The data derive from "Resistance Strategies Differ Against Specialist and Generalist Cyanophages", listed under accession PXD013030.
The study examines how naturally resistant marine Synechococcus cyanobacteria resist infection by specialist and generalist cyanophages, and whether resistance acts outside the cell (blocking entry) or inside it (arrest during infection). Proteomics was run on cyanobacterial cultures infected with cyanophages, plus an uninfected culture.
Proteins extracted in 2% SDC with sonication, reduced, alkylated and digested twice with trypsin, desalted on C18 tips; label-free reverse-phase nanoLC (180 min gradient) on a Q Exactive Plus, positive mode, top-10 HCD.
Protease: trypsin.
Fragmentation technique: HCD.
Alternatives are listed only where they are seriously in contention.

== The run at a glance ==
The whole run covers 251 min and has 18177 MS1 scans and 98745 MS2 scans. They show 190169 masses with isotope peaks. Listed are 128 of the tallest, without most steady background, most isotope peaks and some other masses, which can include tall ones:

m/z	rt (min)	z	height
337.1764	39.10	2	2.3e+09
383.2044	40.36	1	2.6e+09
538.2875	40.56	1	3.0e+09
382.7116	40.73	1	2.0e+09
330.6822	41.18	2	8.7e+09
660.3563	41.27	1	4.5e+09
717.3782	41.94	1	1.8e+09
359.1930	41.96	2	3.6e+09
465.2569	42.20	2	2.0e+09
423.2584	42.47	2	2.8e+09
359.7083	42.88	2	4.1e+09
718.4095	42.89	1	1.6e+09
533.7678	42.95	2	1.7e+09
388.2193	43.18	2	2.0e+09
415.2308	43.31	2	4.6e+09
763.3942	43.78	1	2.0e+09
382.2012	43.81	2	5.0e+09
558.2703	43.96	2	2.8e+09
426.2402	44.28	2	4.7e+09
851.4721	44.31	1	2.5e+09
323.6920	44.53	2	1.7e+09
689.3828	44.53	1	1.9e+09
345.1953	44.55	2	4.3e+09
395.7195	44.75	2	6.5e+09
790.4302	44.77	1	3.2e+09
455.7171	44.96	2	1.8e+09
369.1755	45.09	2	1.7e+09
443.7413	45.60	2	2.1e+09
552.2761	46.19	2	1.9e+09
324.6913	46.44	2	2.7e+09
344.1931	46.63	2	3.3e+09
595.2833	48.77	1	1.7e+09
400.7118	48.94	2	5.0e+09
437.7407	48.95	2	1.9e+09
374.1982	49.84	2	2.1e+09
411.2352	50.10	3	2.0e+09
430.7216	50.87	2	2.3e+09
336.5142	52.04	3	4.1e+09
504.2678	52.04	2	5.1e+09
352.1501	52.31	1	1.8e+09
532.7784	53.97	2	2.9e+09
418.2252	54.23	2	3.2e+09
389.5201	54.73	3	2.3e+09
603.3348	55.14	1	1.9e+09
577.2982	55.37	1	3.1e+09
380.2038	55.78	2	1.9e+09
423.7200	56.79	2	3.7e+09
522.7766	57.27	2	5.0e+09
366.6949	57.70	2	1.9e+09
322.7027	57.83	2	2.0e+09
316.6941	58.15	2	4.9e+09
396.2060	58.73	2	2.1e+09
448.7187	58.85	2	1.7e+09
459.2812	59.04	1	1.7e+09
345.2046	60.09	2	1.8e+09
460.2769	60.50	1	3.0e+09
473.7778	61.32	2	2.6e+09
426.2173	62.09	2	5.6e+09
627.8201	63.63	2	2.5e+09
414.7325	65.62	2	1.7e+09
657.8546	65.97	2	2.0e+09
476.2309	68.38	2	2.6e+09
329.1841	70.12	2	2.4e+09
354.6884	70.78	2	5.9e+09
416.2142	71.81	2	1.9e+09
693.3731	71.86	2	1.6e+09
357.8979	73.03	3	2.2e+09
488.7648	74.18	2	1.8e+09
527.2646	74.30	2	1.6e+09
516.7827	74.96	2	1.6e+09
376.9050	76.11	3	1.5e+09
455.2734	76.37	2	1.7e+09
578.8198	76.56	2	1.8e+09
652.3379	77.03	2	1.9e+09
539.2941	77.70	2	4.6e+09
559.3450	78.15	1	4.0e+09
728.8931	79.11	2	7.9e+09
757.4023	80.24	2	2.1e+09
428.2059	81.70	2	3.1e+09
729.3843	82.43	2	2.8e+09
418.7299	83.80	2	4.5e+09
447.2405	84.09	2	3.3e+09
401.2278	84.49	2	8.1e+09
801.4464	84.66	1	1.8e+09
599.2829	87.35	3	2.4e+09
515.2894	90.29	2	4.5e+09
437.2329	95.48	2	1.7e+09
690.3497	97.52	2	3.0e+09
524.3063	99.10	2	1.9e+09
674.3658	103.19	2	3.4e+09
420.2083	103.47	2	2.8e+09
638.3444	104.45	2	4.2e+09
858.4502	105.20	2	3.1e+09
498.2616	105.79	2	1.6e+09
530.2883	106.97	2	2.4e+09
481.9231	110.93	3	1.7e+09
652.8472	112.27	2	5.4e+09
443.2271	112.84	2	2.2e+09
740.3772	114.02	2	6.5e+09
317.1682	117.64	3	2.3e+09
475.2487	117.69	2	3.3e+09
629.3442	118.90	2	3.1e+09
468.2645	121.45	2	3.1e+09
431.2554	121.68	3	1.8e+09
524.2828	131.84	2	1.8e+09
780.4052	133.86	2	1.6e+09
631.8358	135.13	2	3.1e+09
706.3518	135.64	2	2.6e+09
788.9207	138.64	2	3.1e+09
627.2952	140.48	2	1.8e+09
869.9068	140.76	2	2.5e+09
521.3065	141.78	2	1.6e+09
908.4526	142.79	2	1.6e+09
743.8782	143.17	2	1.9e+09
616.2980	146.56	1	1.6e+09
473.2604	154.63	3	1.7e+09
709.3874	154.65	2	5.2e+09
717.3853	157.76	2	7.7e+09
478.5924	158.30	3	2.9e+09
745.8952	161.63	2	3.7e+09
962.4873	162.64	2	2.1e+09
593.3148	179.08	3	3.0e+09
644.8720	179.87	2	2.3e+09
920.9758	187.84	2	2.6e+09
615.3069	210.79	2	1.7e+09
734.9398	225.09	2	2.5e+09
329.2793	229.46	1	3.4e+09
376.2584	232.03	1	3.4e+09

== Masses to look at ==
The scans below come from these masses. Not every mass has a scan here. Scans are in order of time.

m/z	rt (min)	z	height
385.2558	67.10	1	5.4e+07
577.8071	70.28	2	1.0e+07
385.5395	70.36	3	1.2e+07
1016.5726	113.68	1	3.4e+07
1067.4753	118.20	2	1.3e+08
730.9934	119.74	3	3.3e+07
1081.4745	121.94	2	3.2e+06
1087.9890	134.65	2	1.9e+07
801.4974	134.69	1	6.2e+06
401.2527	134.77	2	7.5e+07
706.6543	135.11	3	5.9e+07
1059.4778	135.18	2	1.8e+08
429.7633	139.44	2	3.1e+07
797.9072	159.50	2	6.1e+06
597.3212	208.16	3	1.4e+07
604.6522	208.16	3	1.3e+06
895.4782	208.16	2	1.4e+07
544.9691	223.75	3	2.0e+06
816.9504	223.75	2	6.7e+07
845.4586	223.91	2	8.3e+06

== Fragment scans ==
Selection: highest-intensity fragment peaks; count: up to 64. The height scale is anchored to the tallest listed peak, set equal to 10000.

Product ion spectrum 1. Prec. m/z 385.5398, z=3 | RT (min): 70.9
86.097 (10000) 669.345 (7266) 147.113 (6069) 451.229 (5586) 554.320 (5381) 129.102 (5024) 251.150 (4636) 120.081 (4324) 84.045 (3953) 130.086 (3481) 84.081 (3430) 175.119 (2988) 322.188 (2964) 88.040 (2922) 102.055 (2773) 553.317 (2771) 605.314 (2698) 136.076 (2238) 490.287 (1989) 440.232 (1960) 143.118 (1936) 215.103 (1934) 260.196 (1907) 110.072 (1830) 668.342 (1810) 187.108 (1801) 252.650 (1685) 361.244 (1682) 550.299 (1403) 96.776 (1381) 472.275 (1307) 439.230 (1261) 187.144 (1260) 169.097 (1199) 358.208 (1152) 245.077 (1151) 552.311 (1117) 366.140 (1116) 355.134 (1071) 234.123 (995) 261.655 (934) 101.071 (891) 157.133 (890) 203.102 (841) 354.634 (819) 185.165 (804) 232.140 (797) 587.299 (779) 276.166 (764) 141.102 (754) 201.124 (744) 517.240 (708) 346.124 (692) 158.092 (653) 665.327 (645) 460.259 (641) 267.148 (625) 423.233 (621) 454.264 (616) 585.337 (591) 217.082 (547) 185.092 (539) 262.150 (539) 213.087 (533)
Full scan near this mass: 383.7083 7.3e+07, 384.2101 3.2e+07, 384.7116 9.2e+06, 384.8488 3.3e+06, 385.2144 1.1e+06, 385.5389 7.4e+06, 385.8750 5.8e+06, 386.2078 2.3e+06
Putative peptide: LHAEVDETIK (almost certain)
Ion assignments: 84.045: immonium E-H2O | 84.081: immonium K-NH3 | 86.097: immonium L/I | 88.040: immonium D | 102.055: immonium E | 110.072: immonium H | 129.102: y(1)-H2O | 130.086: y(1)-NH3 | 147.113: y(1) | 251.150: b(2) | 260.196: y(2) | 322.188: b(3) | 346.124: internal-DET | 361.244: y(3) | 423.233: a(4) | 451.229: b(4) | 472.275: y(4)-H2O | 490.287: y(4) | 550.299: b(5) | 587.299: y(5)-H2O | 605.314: y(5) | 665.327: b(6)

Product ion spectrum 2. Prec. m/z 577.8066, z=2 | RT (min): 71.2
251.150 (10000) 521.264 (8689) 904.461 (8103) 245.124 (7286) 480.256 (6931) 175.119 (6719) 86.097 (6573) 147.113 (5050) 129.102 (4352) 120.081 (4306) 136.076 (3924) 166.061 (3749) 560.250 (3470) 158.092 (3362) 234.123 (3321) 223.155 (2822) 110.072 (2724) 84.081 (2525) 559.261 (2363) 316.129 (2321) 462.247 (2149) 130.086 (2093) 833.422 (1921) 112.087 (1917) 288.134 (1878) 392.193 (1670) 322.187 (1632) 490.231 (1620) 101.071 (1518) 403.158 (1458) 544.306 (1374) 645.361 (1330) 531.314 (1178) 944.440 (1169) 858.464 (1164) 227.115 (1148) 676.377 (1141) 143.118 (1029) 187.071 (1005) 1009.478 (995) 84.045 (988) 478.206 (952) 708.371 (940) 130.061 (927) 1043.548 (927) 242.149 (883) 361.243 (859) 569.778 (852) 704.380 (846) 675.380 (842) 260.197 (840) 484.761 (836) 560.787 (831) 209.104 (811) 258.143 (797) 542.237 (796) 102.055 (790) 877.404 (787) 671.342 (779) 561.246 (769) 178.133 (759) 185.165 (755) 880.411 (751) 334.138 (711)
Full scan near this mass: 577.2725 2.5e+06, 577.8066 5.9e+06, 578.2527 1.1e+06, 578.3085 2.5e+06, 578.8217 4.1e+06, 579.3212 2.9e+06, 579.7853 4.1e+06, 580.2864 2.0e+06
Same neutral mass as scan 1, in a different charge state and at about the same time. Recurring here: scan 1's b(2), b(3), y(1), y(2) and y(3).
Putative peptide: LHAEVDETIK (almost certain)
Ion assignments: 84.045: immonium E-H2O | 84.081: immonium K-NH3 | 86.097: immonium L/I | 102.055: immonium E | 110.072: immonium H | 129.102: y(1)-H2O | 130.086: y(1)-NH3 | 147.113: y(1) | 223.155: a(2) | 251.150: b(2) | 260.197: y(2) | 322.187: b(3) | 361.243: y(3) | 521.264: y(9)²⁺ | 704.380: y(6) | 833.422: y(7) | 877.404: b(8)-H2O | 904.461: y(8)

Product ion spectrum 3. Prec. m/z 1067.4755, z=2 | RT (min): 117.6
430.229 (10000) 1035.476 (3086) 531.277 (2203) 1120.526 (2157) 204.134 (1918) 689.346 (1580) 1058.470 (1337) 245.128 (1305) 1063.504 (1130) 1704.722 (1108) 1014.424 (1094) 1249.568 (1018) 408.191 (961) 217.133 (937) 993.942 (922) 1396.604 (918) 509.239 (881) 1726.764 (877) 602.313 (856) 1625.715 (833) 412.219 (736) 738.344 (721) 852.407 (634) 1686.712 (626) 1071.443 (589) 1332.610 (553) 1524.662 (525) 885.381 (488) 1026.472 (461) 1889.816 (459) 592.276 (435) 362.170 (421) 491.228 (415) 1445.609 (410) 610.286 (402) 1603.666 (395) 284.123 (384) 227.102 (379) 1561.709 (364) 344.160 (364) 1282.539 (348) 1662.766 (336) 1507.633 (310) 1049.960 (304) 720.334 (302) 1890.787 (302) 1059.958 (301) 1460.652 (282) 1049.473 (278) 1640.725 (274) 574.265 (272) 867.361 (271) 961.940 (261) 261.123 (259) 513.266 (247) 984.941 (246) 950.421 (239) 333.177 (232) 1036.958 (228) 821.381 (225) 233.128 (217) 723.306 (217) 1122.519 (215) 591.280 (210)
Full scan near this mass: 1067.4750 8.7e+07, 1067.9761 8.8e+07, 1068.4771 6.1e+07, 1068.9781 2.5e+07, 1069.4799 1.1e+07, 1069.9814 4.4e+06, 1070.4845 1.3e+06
Putative peptide: FPYTTQM[Oxidation]EGPNYSATPEGK (almost certain)
Ion assignments: 204.134: y(2) | 217.133: a(2) | 227.102: internal-PE | 233.128: internal-PY-CO | 245.128: b(2) | 261.123: internal-PY | 284.123: internal-EGP | 333.177: y(3) | 344.160: internal-PYT-H2O | 362.170: internal-PYT | 408.191: b(3) | 412.219: y(4)-H2O | 430.229: y(4) | 491.228: b(4)-H2O | 509.239: b(4) | 513.266: y(5)-H2O | 531.277: y(5) | 591.280: internal-PYTTQ | 592.276: b(5)-H2O | 602.313: y(6) | 610.286: b(5) | 689.346: y(7) | 720.334: b(6)-H2O | 738.344: b(6) | 821.381: b(7)-CH4SO | 852.407: y(8) | 867.361: b(7)-H2O | 885.381: b(7) | 950.421: b(8)-CH4SO | 961.940: y(18)-CH4SO²⁺ | 984.941: y(18)-H2O²⁺ | 993.942: y(18)²⁺ | 1014.424: b(8) | 1035.476: p-CH4SO²⁺ | 1058.470: p-H2O²⁺ | 1063.504: y(10) | 1071.443: b(9) | 1120.526: y(11) | 1249.568: y(12) | 1282.539: b(11) | 1332.610: y(13)-CH4SO | 1396.604: y(13) | 1445.609: b(12) | 1507.633: y(14)-NH3 | 1524.662: y(14) | 1561.709: y(15)-CH4SO | 1603.666: b(14) | 1625.715: y(15) | 1640.725: b(15)-CH4SO | 1662.766: y(16)-CH4SO | 1686.712: b(15)-H2O | 1704.722: b(15) | 1726.764: y(16) | 1889.816: y(17)

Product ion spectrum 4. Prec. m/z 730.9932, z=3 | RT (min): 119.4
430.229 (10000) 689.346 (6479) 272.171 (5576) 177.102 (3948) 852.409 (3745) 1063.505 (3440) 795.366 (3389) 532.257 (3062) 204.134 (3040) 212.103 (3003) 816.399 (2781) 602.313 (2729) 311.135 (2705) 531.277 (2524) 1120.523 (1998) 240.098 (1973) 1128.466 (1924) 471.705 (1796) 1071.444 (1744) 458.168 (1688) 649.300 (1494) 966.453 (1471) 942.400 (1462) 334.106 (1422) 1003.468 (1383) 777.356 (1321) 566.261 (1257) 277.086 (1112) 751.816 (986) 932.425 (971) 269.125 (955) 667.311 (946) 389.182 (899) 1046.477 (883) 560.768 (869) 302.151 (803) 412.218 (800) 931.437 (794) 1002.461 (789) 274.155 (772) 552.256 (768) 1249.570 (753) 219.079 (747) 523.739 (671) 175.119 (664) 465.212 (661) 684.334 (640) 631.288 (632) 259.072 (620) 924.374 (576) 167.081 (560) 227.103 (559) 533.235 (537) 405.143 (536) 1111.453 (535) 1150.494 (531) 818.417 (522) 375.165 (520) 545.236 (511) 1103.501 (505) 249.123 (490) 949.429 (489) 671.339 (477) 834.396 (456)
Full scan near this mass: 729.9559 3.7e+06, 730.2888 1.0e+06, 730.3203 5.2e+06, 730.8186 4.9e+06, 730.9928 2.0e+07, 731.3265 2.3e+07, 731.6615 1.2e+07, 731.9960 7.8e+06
Relative to scan 3, the neutral mass is about 57.02 Da heavier. Shared peaks include that scan's y(4), y(5), y(6), y(7), y(8), y(10), y(11) and y(12). Shifted by that mass: that scan's b(2) to 302.151, b(3) to 465.212, b(4) to 566.261, b(5) to 667.311, b(6) to 795.366.
Putative peptide: [Carbamidomethyl]-FPYTTQM[Oxidation]EGPNYSATPEGK (more likely than not)
Ion assignments: 177.102: a(1) | 204.134: y(2) | 212.103: internal-PN | 227.103: internal-PE | 259.072: internal-M[Oxidation]E-H2O | 269.125: internal-GPN | 274.155: a(2) | 277.086: internal-M[Oxidation]E | 302.151: b(2) | 334.106: internal-M[Oxidation]EG | 375.165: internal-PNY | 405.143: internal-QM[Oxidation]E | 412.218: y(4)-H2O | 430.229: y(4) | 465.212: b(3) | 523.739: y(10)-NH3²⁺ | 531.277: y(5) | 532.257: y(10)²⁺ | 533.235: internal-PNYSA | 552.256: y(11)-NH3²⁺ | 560.768: y(11)²⁺ | 566.261: b(4) | 602.313: y(6) | 649.300: b(5)-H2O | 667.311: b(5) | 671.339: y(7)-H2O | 689.346: y(7) | 777.356: b(6)-H2O | 795.366: b(6) | 834.396: y(8)-H2O | 852.409: y(8) | 942.400: b(7) | 949.429: y(9)-NH3 | 966.453: y(9) | 1046.477: y(10)-NH3 | 1063.505: y(10) | 1071.444: b(8) | 1103.501: y(11)-NH3 | 1120.523: y(11) | 1128.466: b(9) | 1249.570: y(12)

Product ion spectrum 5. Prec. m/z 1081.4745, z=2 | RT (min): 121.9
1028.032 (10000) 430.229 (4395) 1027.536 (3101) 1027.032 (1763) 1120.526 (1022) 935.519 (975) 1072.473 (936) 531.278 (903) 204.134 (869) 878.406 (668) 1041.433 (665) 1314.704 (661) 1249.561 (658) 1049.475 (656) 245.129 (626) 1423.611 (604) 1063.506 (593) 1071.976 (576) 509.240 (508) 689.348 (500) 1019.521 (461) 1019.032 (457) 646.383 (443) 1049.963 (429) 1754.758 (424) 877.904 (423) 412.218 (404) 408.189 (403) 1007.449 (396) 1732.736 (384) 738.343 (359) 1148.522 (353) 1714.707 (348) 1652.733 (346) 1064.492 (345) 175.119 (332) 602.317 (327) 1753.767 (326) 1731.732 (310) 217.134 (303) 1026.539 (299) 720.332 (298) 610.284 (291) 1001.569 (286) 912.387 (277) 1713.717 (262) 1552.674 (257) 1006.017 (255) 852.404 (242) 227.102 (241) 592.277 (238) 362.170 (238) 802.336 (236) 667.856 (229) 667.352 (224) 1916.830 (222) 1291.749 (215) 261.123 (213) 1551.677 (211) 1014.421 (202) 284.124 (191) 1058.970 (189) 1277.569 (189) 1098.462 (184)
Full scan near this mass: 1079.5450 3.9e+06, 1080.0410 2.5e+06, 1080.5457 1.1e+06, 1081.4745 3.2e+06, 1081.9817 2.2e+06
Putative peptide: no peptide assigned

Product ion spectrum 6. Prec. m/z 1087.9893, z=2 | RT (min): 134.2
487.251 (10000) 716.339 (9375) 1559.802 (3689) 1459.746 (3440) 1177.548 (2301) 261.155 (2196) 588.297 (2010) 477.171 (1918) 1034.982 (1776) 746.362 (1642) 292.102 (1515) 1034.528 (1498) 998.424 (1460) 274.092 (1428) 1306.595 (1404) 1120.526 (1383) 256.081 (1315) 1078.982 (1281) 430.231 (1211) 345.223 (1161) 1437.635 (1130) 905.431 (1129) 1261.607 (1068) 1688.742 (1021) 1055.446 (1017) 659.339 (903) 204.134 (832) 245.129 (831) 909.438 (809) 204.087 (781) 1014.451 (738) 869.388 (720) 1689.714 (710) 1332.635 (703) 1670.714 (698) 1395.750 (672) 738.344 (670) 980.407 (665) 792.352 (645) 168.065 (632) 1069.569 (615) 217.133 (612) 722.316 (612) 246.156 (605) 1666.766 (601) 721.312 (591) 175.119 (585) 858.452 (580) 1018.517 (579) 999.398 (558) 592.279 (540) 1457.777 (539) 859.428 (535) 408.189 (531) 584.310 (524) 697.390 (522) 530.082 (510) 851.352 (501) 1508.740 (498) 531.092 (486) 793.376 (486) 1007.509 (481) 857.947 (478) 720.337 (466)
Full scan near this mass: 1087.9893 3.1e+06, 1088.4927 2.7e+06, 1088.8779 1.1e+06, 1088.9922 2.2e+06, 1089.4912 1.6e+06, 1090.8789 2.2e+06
Against scan 3, the neutral mass is about 41.03 Da heavier. Recurring here: that scan's b(2), b(3) and b(6). Shifted by that mass, divided by the ion's charge: that scan's b(8) to 1055.446 (b(9) here), y(13) to 1437.635, y(18)²⁺ to 1014.451.
Putative peptide: FPYTTQMEGPNYSATPEGK[Carbamidomethyl] (about even); FPYTTQMEGPNYSATPE[Carbamidomethyl]GK (less likely)
Localization is not certain.
Ion assignments (best match): 204.134: y(1) | 217.133: a(2) | 245.129: b(2) | 261.155: y(2) | 408.189: b(3) | 487.251: y(4) | 588.297: y(5) | 592.279: b(5)-H2O | 659.339: y(6) | 720.337: b(6)-H2O | 721.312: b(6)-NH3 | 722.316: internal-PYTTQM | 738.344: b(6) | 746.362: y(7) | 869.388: b(7) | 909.438: y(8) | 980.407: b(8)-H2O | 998.424: b(8) | 1014.451: y(18)²⁺ | 1055.446: b(9) | 1078.982: p-H2O²⁺ | 1120.526: y(10) | 1177.548: y(11) | 1306.595: y(12) | 1437.635: y(13) | 1670.714: b(15)-H2O | 1688.742: b(15)

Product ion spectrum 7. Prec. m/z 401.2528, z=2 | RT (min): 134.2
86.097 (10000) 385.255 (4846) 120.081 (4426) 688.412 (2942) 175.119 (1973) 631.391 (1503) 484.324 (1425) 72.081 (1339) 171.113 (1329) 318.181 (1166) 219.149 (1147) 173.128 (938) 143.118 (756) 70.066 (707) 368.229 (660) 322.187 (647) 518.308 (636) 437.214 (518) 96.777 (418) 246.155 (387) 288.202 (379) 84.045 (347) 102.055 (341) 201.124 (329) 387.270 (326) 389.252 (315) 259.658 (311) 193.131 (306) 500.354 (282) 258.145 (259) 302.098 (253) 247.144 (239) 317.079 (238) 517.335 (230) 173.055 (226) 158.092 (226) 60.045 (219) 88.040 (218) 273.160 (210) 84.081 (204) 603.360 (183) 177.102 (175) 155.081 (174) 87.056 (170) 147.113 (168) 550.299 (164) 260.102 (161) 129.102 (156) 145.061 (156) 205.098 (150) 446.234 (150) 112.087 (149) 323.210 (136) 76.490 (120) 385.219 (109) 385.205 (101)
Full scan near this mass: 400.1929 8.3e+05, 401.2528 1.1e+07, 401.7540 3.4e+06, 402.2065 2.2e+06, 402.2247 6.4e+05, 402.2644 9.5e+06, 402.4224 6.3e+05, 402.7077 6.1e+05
Putative peptide: LGFVPLR (almost certain)
Ion assignments: 70.066: immonium P | 72.081: immonium V | 86.097: immonium L/I | 112.087: immonium R-NH3 | 120.081: immonium F | 143.118: a(2) | 158.092: y(1)-NH3 | 171.113: b(2) | 175.119: y(1) | 177.102: internal-GF-CO | 205.098: internal-GF | 219.149: internal-FV-CO | 247.144: internal-FV | 288.202: y(2) | 318.181: b(3) | 368.229: y(3)-NH3 | 385.255: y(3) | 484.324: y(4) | 631.391: y(5) | 688.412: y(6)

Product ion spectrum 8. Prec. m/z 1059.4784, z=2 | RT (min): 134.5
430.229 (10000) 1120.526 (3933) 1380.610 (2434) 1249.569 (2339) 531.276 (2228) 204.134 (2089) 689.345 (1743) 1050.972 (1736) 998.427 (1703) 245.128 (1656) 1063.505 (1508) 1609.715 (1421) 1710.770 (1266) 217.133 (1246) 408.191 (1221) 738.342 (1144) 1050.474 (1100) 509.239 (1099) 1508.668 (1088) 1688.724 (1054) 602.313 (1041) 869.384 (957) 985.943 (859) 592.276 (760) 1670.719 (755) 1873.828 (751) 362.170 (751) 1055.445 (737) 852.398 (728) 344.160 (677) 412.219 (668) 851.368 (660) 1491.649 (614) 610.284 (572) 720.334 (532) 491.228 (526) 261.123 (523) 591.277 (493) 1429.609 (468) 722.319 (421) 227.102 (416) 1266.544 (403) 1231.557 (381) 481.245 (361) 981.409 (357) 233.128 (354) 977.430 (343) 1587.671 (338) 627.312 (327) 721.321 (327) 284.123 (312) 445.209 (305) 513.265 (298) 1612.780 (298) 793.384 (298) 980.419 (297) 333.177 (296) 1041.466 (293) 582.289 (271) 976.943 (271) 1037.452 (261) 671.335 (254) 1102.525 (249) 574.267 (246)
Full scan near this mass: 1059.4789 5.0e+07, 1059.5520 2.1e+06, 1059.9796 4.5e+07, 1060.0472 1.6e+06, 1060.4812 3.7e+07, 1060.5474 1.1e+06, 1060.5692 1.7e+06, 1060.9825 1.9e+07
Compared with scan 3, the neutral mass is about 15.99 Da lighter. Shared peaks include that scan's y(3), y(4), y(5), y(6), y(7), y(10), y(11) and y(12). Shifted by that mass: scan 3's b(7) to 869.384, b(8) to 998.427, b(9) to 1055.445, b(11) to 1266.544, b(12) to 1429.609.
Putative peptide: FPYTTQMEGPNYSATPEGK (almost certain)
Ion assignments: 204.134: y(2) | 217.133: a(2) | 227.102: internal-PE | 233.128: internal-PY-CO | 245.128: b(2) | 261.123: internal-PY | 284.123: internal-EGP | 333.177: y(3) | 344.160: internal-PYT-H2O | 362.170: internal-PYT | 408.191: b(3) | 412.219: y(4)-H2O | 430.229: y(4) | 481.245: a(4) | 491.228: b(4)-H2O | 509.239: b(4) | 513.265: y(5)-H2O | 531.276: y(5) | 582.289: a(5) | 591.277: internal-PYTTQ | 592.276: b(5)-H2O | 602.313: y(6) | 610.284: b(5) | 671.335: y(7)-H2O | 689.345: y(7) | 720.334: b(6)-H2O | 721.321: b(6)-NH3 | 722.319: internal-PYTTQM | 738.342: b(6) | 851.368: b(7)-H2O | 869.384: b(7) | 976.943: y(18)-H2O²⁺ | 977.430: y(18)-NH3²⁺ | 980.419: b(8)-H2O | 981.409: b(8)-NH3 | 985.943: y(18)²⁺ | 998.427: b(8) | 1050.474: p-H2O²⁺ | 1050.972: p-NH3²⁺ | 1055.445: b(9) | 1063.505: y(10) | 1102.525: y(11)-H2O | 1120.526: y(11) | 1231.557: y(12)-H2O | 1249.569: y(12) | 1266.544: b(11) | 1380.610: y(13) | 1429.609: b(12) | 1491.649: y(14)-NH3 | 1508.668: y(14) | 1587.671: b(14) | 1609.715: y(15) | 1670.719: b(15)-H2O | 1688.724: b(15) | 1710.770: y(16) | 1873.828: y(17)

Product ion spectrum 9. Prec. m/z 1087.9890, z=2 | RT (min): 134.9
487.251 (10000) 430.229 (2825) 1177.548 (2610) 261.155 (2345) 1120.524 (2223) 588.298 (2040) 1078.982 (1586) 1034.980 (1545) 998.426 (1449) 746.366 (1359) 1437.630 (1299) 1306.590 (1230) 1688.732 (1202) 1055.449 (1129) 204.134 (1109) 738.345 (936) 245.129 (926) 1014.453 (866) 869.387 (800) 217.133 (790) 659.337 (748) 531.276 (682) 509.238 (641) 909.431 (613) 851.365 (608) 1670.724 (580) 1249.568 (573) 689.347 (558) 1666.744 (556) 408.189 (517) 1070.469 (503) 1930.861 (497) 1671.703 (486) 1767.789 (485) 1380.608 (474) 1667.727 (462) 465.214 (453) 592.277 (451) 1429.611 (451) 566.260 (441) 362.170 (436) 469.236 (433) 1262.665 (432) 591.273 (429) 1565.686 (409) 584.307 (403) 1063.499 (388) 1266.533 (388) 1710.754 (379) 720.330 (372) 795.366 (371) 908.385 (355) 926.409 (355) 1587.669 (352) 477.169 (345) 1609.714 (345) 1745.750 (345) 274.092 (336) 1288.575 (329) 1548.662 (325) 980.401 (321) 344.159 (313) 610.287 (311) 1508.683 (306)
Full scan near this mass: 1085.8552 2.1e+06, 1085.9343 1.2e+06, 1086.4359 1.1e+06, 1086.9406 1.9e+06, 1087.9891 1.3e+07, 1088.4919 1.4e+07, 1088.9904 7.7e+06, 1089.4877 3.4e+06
Compared with scan 8, the neutral mass is about 57.02 Da heavier. Recurring here: that scan's b(6), b(7), b(8), b(9), b(11), b(12), b(14) and b(15). Moved by the same mass: scan 8's y(2) to 261.155, y(4) to 487.251, y(5) to 588.298, y(6) to 659.337, y(7) to 746.366.
Putative peptide: FPYTTQMEGPNYSATPEGK[Carbamidomethyl] (about even); FPYTTQMEGPNYSATPE[Carbamidomethyl]GK (less likely)
Localization is not certain.
Ion assignments (best match): 204.134: y(1) | 217.133: a(2) | 245.129: b(2) | 261.155: y(2) | 344.159: internal-PYT-H2O | 362.170: internal-PYT | 408.189: b(3) | 469.236: y(4)-H2O | 487.251: y(4) | 509.238: b(4) | 588.298: y(5) | 591.273: internal-PYTTQ | 592.277: b(5)-H2O | 610.287: b(5) | 659.337: y(6) | 720.330: b(6)-H2O | 738.345: b(6) | 746.366: y(7) | 869.387: b(7) | 909.431: y(8) | 998.426: b(8) | 1014.453: y(18)²⁺ | 1055.449: b(9) | 1078.982: p-H2O²⁺ | 1120.524: y(10) | 1177.548: y(11) | 1266.533: b(11) | 1288.575: y(12)-H2O | 1306.590: y(12) | 1429.611: b(12) | 1437.630: y(13) | 1548.662: y(14)-NH3 | 1565.686: y(14) | 1587.669: b(14) | 1666.744: y(15) | 1670.724: b(15)-H2O | 1671.703: b(15)-NH3 | 1688.732: b(15) | 1767.789: y(16) | 1930.861: y(17)

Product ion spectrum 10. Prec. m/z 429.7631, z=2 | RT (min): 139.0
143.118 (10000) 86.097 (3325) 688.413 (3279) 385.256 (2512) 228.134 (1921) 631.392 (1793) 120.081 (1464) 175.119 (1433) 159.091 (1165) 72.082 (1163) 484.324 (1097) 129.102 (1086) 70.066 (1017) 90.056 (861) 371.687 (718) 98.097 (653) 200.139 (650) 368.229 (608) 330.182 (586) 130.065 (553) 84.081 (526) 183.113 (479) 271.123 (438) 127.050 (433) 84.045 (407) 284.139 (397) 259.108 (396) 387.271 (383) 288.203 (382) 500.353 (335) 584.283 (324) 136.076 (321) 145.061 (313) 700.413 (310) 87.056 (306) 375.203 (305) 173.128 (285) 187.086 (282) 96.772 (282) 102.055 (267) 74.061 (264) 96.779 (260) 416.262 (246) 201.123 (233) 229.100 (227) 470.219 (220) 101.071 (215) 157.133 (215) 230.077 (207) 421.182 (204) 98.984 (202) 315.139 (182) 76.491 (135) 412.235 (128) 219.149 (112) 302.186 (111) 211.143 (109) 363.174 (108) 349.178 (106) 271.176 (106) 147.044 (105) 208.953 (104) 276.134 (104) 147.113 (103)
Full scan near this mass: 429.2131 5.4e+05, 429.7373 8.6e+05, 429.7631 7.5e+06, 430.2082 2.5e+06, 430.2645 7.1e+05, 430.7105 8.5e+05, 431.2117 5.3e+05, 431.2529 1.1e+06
Compared with scan 7, the neutral mass is about 57.02 Da heavier. The peaks in common include scan 7's y(1), y(2), y(3), y(4), y(5) and y(6). Moved by the same mass: scan 7's b(2) to 228.134, b(3) to 375.203.
Putative peptide: [Carbamidomethyl]-LGFVPLR (highly likely)
Ion assignments: 70.066: immonium P | 72.082: immonium V | 86.097: immonium L/I | 120.081: immonium F | 143.118: a(1) | 175.119: y(1) | 200.139: a(2) | 211.143: internal-PL | 228.134: b(2) | 271.176: y(2)-NH3 | 288.203: y(2) | 368.229: y(3)-NH3 | 375.203: b(3) | 385.256: y(3) | 484.324: y(4) | 631.392: y(5) | 688.413: y(6)

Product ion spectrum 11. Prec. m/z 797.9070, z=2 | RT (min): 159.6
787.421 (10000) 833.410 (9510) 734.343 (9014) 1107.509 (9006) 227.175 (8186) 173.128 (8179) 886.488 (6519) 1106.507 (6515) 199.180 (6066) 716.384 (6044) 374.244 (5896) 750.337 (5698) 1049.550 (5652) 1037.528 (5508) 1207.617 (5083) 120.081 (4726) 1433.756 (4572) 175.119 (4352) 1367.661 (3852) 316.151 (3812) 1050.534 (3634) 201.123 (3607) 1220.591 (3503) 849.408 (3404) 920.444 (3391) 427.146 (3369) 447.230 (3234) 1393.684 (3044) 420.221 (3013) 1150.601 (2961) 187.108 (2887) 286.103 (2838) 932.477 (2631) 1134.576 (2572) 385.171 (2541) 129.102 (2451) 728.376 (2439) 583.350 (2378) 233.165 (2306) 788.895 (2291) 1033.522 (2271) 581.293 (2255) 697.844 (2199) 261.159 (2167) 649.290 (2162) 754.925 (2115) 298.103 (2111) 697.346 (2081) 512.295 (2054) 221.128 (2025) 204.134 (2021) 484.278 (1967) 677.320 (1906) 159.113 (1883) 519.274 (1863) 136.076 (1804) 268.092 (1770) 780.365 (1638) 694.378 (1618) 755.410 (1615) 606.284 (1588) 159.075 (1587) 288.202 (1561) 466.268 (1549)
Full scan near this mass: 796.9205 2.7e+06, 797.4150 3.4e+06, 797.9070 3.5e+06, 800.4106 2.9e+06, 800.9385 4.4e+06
Putative peptide: not identified
A peptide near this m/z would explain some peaks: IIFLGEAVTSDSANR, charge 2, m/z 796.92; its peaks: 175.119: y(1) | 227.175: b(2) | 374.244: b(3) | 447.230: y(4) | 649.290: y(6) | 750.337: y(7) | 849.408: y(8) | 920.444: y(9) | 1106.507: y(11)

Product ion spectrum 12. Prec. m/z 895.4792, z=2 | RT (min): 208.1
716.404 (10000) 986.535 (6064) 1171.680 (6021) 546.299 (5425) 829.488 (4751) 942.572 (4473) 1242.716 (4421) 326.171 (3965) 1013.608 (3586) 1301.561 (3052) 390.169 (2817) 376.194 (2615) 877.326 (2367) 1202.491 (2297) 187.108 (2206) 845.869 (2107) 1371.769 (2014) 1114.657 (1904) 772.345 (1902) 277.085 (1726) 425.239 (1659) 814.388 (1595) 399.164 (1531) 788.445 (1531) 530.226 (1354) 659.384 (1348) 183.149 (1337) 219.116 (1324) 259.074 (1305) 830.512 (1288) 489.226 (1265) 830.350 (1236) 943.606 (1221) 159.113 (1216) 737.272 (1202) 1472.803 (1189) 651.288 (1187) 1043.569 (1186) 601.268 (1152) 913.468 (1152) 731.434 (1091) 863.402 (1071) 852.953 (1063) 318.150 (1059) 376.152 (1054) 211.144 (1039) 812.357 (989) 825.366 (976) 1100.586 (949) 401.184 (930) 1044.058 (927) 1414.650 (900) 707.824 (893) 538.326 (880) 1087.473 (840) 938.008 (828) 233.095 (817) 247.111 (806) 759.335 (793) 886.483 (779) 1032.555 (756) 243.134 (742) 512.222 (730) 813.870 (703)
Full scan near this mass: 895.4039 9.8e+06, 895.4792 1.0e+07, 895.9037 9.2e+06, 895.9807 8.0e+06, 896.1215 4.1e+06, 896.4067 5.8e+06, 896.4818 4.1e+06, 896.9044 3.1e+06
Putative peptide: SVMTEAGTALLGIGIGSGR (almost certain)
Ion assignments: 159.113: a(2) | 187.108: b(2) | 233.095: internal-MT | 318.150: b(3) | 376.194: y(4) | 401.184: b(4)-H2O | 530.226: b(5)-H2O | 546.299: y(6) | 601.268: b(6)-H2O | 659.384: y(7) | 716.404: y(8) | 759.335: b(8)-H2O | 829.488: y(9) | 942.572: y(10) | 1013.608: y(11) | 1114.657: y(12) | 1171.680: y(13) | 1242.716: y(14) | 1371.769: y(15) | 1472.803: y(16)

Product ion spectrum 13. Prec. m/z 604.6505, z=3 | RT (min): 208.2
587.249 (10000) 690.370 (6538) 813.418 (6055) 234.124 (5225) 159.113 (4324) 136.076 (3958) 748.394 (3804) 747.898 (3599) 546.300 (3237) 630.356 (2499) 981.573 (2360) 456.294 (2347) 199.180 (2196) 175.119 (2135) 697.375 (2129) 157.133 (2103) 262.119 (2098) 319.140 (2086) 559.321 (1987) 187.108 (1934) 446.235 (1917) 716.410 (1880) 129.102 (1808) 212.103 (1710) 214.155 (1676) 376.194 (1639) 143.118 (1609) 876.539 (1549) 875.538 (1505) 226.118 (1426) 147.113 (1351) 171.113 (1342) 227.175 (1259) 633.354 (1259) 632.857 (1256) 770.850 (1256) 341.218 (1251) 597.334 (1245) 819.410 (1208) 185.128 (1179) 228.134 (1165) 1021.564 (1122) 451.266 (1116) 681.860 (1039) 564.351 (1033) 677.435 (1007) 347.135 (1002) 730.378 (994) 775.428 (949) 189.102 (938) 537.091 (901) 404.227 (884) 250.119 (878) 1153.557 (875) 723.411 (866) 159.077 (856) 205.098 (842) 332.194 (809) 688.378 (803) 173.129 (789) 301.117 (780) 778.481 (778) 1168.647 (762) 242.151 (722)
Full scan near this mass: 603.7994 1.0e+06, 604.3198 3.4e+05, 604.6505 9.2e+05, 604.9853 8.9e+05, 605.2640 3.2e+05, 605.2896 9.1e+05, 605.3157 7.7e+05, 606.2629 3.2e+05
Putative peptide: unassigned

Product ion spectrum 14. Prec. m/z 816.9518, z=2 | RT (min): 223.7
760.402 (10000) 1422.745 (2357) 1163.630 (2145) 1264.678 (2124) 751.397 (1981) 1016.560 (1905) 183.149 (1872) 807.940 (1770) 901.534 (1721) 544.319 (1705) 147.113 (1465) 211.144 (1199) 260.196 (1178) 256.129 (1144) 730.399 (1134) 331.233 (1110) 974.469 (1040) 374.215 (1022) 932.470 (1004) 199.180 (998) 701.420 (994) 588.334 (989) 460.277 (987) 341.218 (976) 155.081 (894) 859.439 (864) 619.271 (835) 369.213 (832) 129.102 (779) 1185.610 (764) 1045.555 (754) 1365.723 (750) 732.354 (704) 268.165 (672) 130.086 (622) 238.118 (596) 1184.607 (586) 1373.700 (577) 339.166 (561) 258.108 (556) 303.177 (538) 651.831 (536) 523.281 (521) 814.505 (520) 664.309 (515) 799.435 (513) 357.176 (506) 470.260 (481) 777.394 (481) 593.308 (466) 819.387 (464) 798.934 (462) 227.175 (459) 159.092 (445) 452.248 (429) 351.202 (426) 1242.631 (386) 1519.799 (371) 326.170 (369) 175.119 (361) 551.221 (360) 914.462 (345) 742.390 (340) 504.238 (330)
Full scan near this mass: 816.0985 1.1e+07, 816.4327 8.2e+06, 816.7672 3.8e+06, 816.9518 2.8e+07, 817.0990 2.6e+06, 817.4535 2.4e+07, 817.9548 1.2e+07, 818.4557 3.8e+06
Putative peptide: LPGTTFDSLLQEALK (highly likely)
Ion assignments: 129.102: y(1)-H2O | 130.086: y(1)-NH3 | 147.113: y(1) | 155.081: internal-PG | 183.149: a(2) | 199.180: internal-LL-CO | 211.144: b(2) | 227.175: internal-LL | 238.118: internal-PGT-H2O | 256.129: internal-PGT | 258.108: internal-QE | 260.196: y(2) | 268.165: b(3) | 331.233: y(3) | 341.218: a(4) | 351.202: b(4)-H2O | 357.176: internal-PGTT | 369.213: b(4) | 452.248: b(5)-H2O | 460.277: y(4) | 470.260: b(5) | 588.334: y(5) | 619.271: internal-PGTTFD | 701.420: y(6) | 732.354: b(7) | 751.397: y(14)-H2O²⁺ | 760.402: y(14)²⁺ | 807.940: p-H2O²⁺ | 814.505: y(7) | 819.387: b(8) | 901.534: y(8) | 914.462: b(9)-H2O | 932.470: b(9) | 1016.560: y(9) | 1045.555: b(10) | 1163.630: y(10) | 1264.678: y(11) | 1365.723: y(12) | 1373.700: b(13) | 1422.745: y(13) | 1519.799: y(14)

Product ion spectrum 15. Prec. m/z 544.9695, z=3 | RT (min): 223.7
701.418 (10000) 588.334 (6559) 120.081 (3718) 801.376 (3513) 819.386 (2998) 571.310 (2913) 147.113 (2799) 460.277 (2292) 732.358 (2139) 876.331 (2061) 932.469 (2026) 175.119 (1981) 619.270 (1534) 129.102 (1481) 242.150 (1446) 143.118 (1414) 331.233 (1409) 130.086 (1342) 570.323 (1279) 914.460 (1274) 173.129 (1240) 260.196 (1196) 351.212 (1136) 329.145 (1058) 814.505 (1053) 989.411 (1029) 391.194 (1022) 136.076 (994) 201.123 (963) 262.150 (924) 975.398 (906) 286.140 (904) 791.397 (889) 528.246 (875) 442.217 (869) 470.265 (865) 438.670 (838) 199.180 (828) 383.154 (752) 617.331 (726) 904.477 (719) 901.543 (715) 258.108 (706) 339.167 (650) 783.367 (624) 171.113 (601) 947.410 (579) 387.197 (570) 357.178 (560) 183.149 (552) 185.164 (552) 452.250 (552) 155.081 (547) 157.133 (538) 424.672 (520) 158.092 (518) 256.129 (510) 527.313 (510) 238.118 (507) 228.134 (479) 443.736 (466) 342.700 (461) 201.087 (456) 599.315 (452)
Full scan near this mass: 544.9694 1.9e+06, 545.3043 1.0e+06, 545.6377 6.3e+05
Same neutral mass as scan 14, at another charge and at about the same time. Shared peaks include that scan's y(1), y(2), y(3), y(4), y(5), y(6), y(7) and y(8).
Putative peptide: LPGTTFDSLLQEALK (highly likely)
Ion assignments: 120.081: immonium F | 129.102: y(1)-H2O | 130.086: y(1)-NH3 | 147.113: y(1) | 155.081: internal-PG | 173.129: internal-SL-CO | 183.149: a(2) | 201.087: internal-EA | 201.123: internal-SL | 238.118: internal-PGT-H2O | 242.150: internal-LQ | 256.129: internal-PGT | 258.108: internal-QE | 260.196: y(2) | 329.145: internal-QEA | 331.233: y(3) | 342.700: y(6)-NH3²⁺ | 351.212: y(6)²⁺ | 357.178: internal-PGTT | 452.250: b(5)-H2O | 460.277: y(4) | 470.265: b(5) | 570.323: y(5)-H2O | 571.310: y(5)-NH3 | 588.334: y(5) | 599.315: b(6)-H2O | 617.331: b(6) | 619.270: internal-PGTTFD | 701.418: y(6) | 732.358: b(7) | 791.397: a(8) | 801.376: b(8)-H2O | 814.505: y(7) | 819.386: b(8) | 901.543: y(8) | 904.477: a(9) | 914.460: b(9)-H2O | 932.469: b(9)

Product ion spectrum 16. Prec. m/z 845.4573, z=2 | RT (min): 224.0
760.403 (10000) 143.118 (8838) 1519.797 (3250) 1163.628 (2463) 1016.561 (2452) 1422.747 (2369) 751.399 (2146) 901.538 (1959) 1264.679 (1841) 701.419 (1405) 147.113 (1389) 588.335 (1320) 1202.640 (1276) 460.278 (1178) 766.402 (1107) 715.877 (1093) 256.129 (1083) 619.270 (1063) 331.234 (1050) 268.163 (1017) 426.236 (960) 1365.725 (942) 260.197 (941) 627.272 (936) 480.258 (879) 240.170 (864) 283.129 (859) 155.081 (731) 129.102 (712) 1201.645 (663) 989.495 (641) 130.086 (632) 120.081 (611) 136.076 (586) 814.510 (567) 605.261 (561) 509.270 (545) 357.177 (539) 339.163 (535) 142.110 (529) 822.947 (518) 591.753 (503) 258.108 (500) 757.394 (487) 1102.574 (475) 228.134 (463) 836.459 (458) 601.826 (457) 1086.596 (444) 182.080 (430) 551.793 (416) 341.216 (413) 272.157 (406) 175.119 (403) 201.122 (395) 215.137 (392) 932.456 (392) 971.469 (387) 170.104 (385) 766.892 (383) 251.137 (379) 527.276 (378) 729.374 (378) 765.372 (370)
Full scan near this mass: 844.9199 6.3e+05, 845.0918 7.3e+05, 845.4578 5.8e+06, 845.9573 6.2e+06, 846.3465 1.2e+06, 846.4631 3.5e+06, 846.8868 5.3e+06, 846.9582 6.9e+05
Relative to scan 14, the neutral mass is about 57.01 Da heavier. Shared peaks include that scan's y(8), y(9), y(10), y(11), y(12), y(13), y(14) and y(14)²⁺. Moved by the same mass: scan 14's b(2) to 268.163, b(9) to 989.495, b(10) to 1102.574.
Putative peptide: [Carbamidomethyl]-LPGTTFDSLLQEALK (more likely than not)
Ion assignments: 120.081: immonium F | 129.102: y(1)-H2O | 130.086: y(1)-NH3 | 143.118: a(1) | 147.113: y(1) | 155.081: internal-PG | 201.122: internal-SL | 240.170: a(2) | 256.129: internal-PGT | 258.108: internal-QE | 260.197: y(2) | 268.163: b(2) | 331.234: y(3) | 357.177: internal-PGTT | 426.236: b(4) | 460.278: y(4) | 509.270: b(5)-H2O | 588.335: y(5) | 619.270: internal-PGTTFD | 701.419: y(6) | 751.399: y(14)-H2O²⁺ | 760.403: y(14)²⁺ | 814.510: y(7) | 836.459: p-H2O²⁺ | 901.538: y(8) | 989.495: b(9) | 1016.561: y(9) | 1102.574: b(10) | 1163.628: y(10) | 1264.679: y(11) | 1365.725: y(12) | 1422.747: y(13) | 1519.797: y(14)

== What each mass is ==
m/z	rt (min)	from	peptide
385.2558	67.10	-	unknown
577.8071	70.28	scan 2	LHAEVDETIK
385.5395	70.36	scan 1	LHAEVDETIK
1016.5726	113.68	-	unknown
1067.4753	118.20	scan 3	FPYTTQM[Oxidation]EGPNYSATPEGK
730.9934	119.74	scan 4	[Carbamidomethyl]-FPYTTQM[Oxidation]EGPNYSATPEGK (uncertain)
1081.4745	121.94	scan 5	unknown
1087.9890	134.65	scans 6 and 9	FPYTTQMEGPNYSATPEGK[Carbamidomethyl] (uncertain)
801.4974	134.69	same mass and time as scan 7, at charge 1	LGFVPLR
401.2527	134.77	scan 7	LGFVPLR
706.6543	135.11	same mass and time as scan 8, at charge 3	FPYTTQMEGPNYSATPEGK
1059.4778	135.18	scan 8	FPYTTQMEGPNYSATPEGK
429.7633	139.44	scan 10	[Carbamidomethyl]-LGFVPLR
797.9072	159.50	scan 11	unknown
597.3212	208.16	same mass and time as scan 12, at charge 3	SVMTEAGTALLGIGIGSGR
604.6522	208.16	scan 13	unknown
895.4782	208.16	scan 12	SVMTEAGTALLGIGIGSGR
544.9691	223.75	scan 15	LPGTTFDSLLQEALK
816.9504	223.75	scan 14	LPGTTFDSLLQEALK
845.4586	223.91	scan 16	[Carbamidomethyl]-LPGTTFDSLLQEALK (uncertain)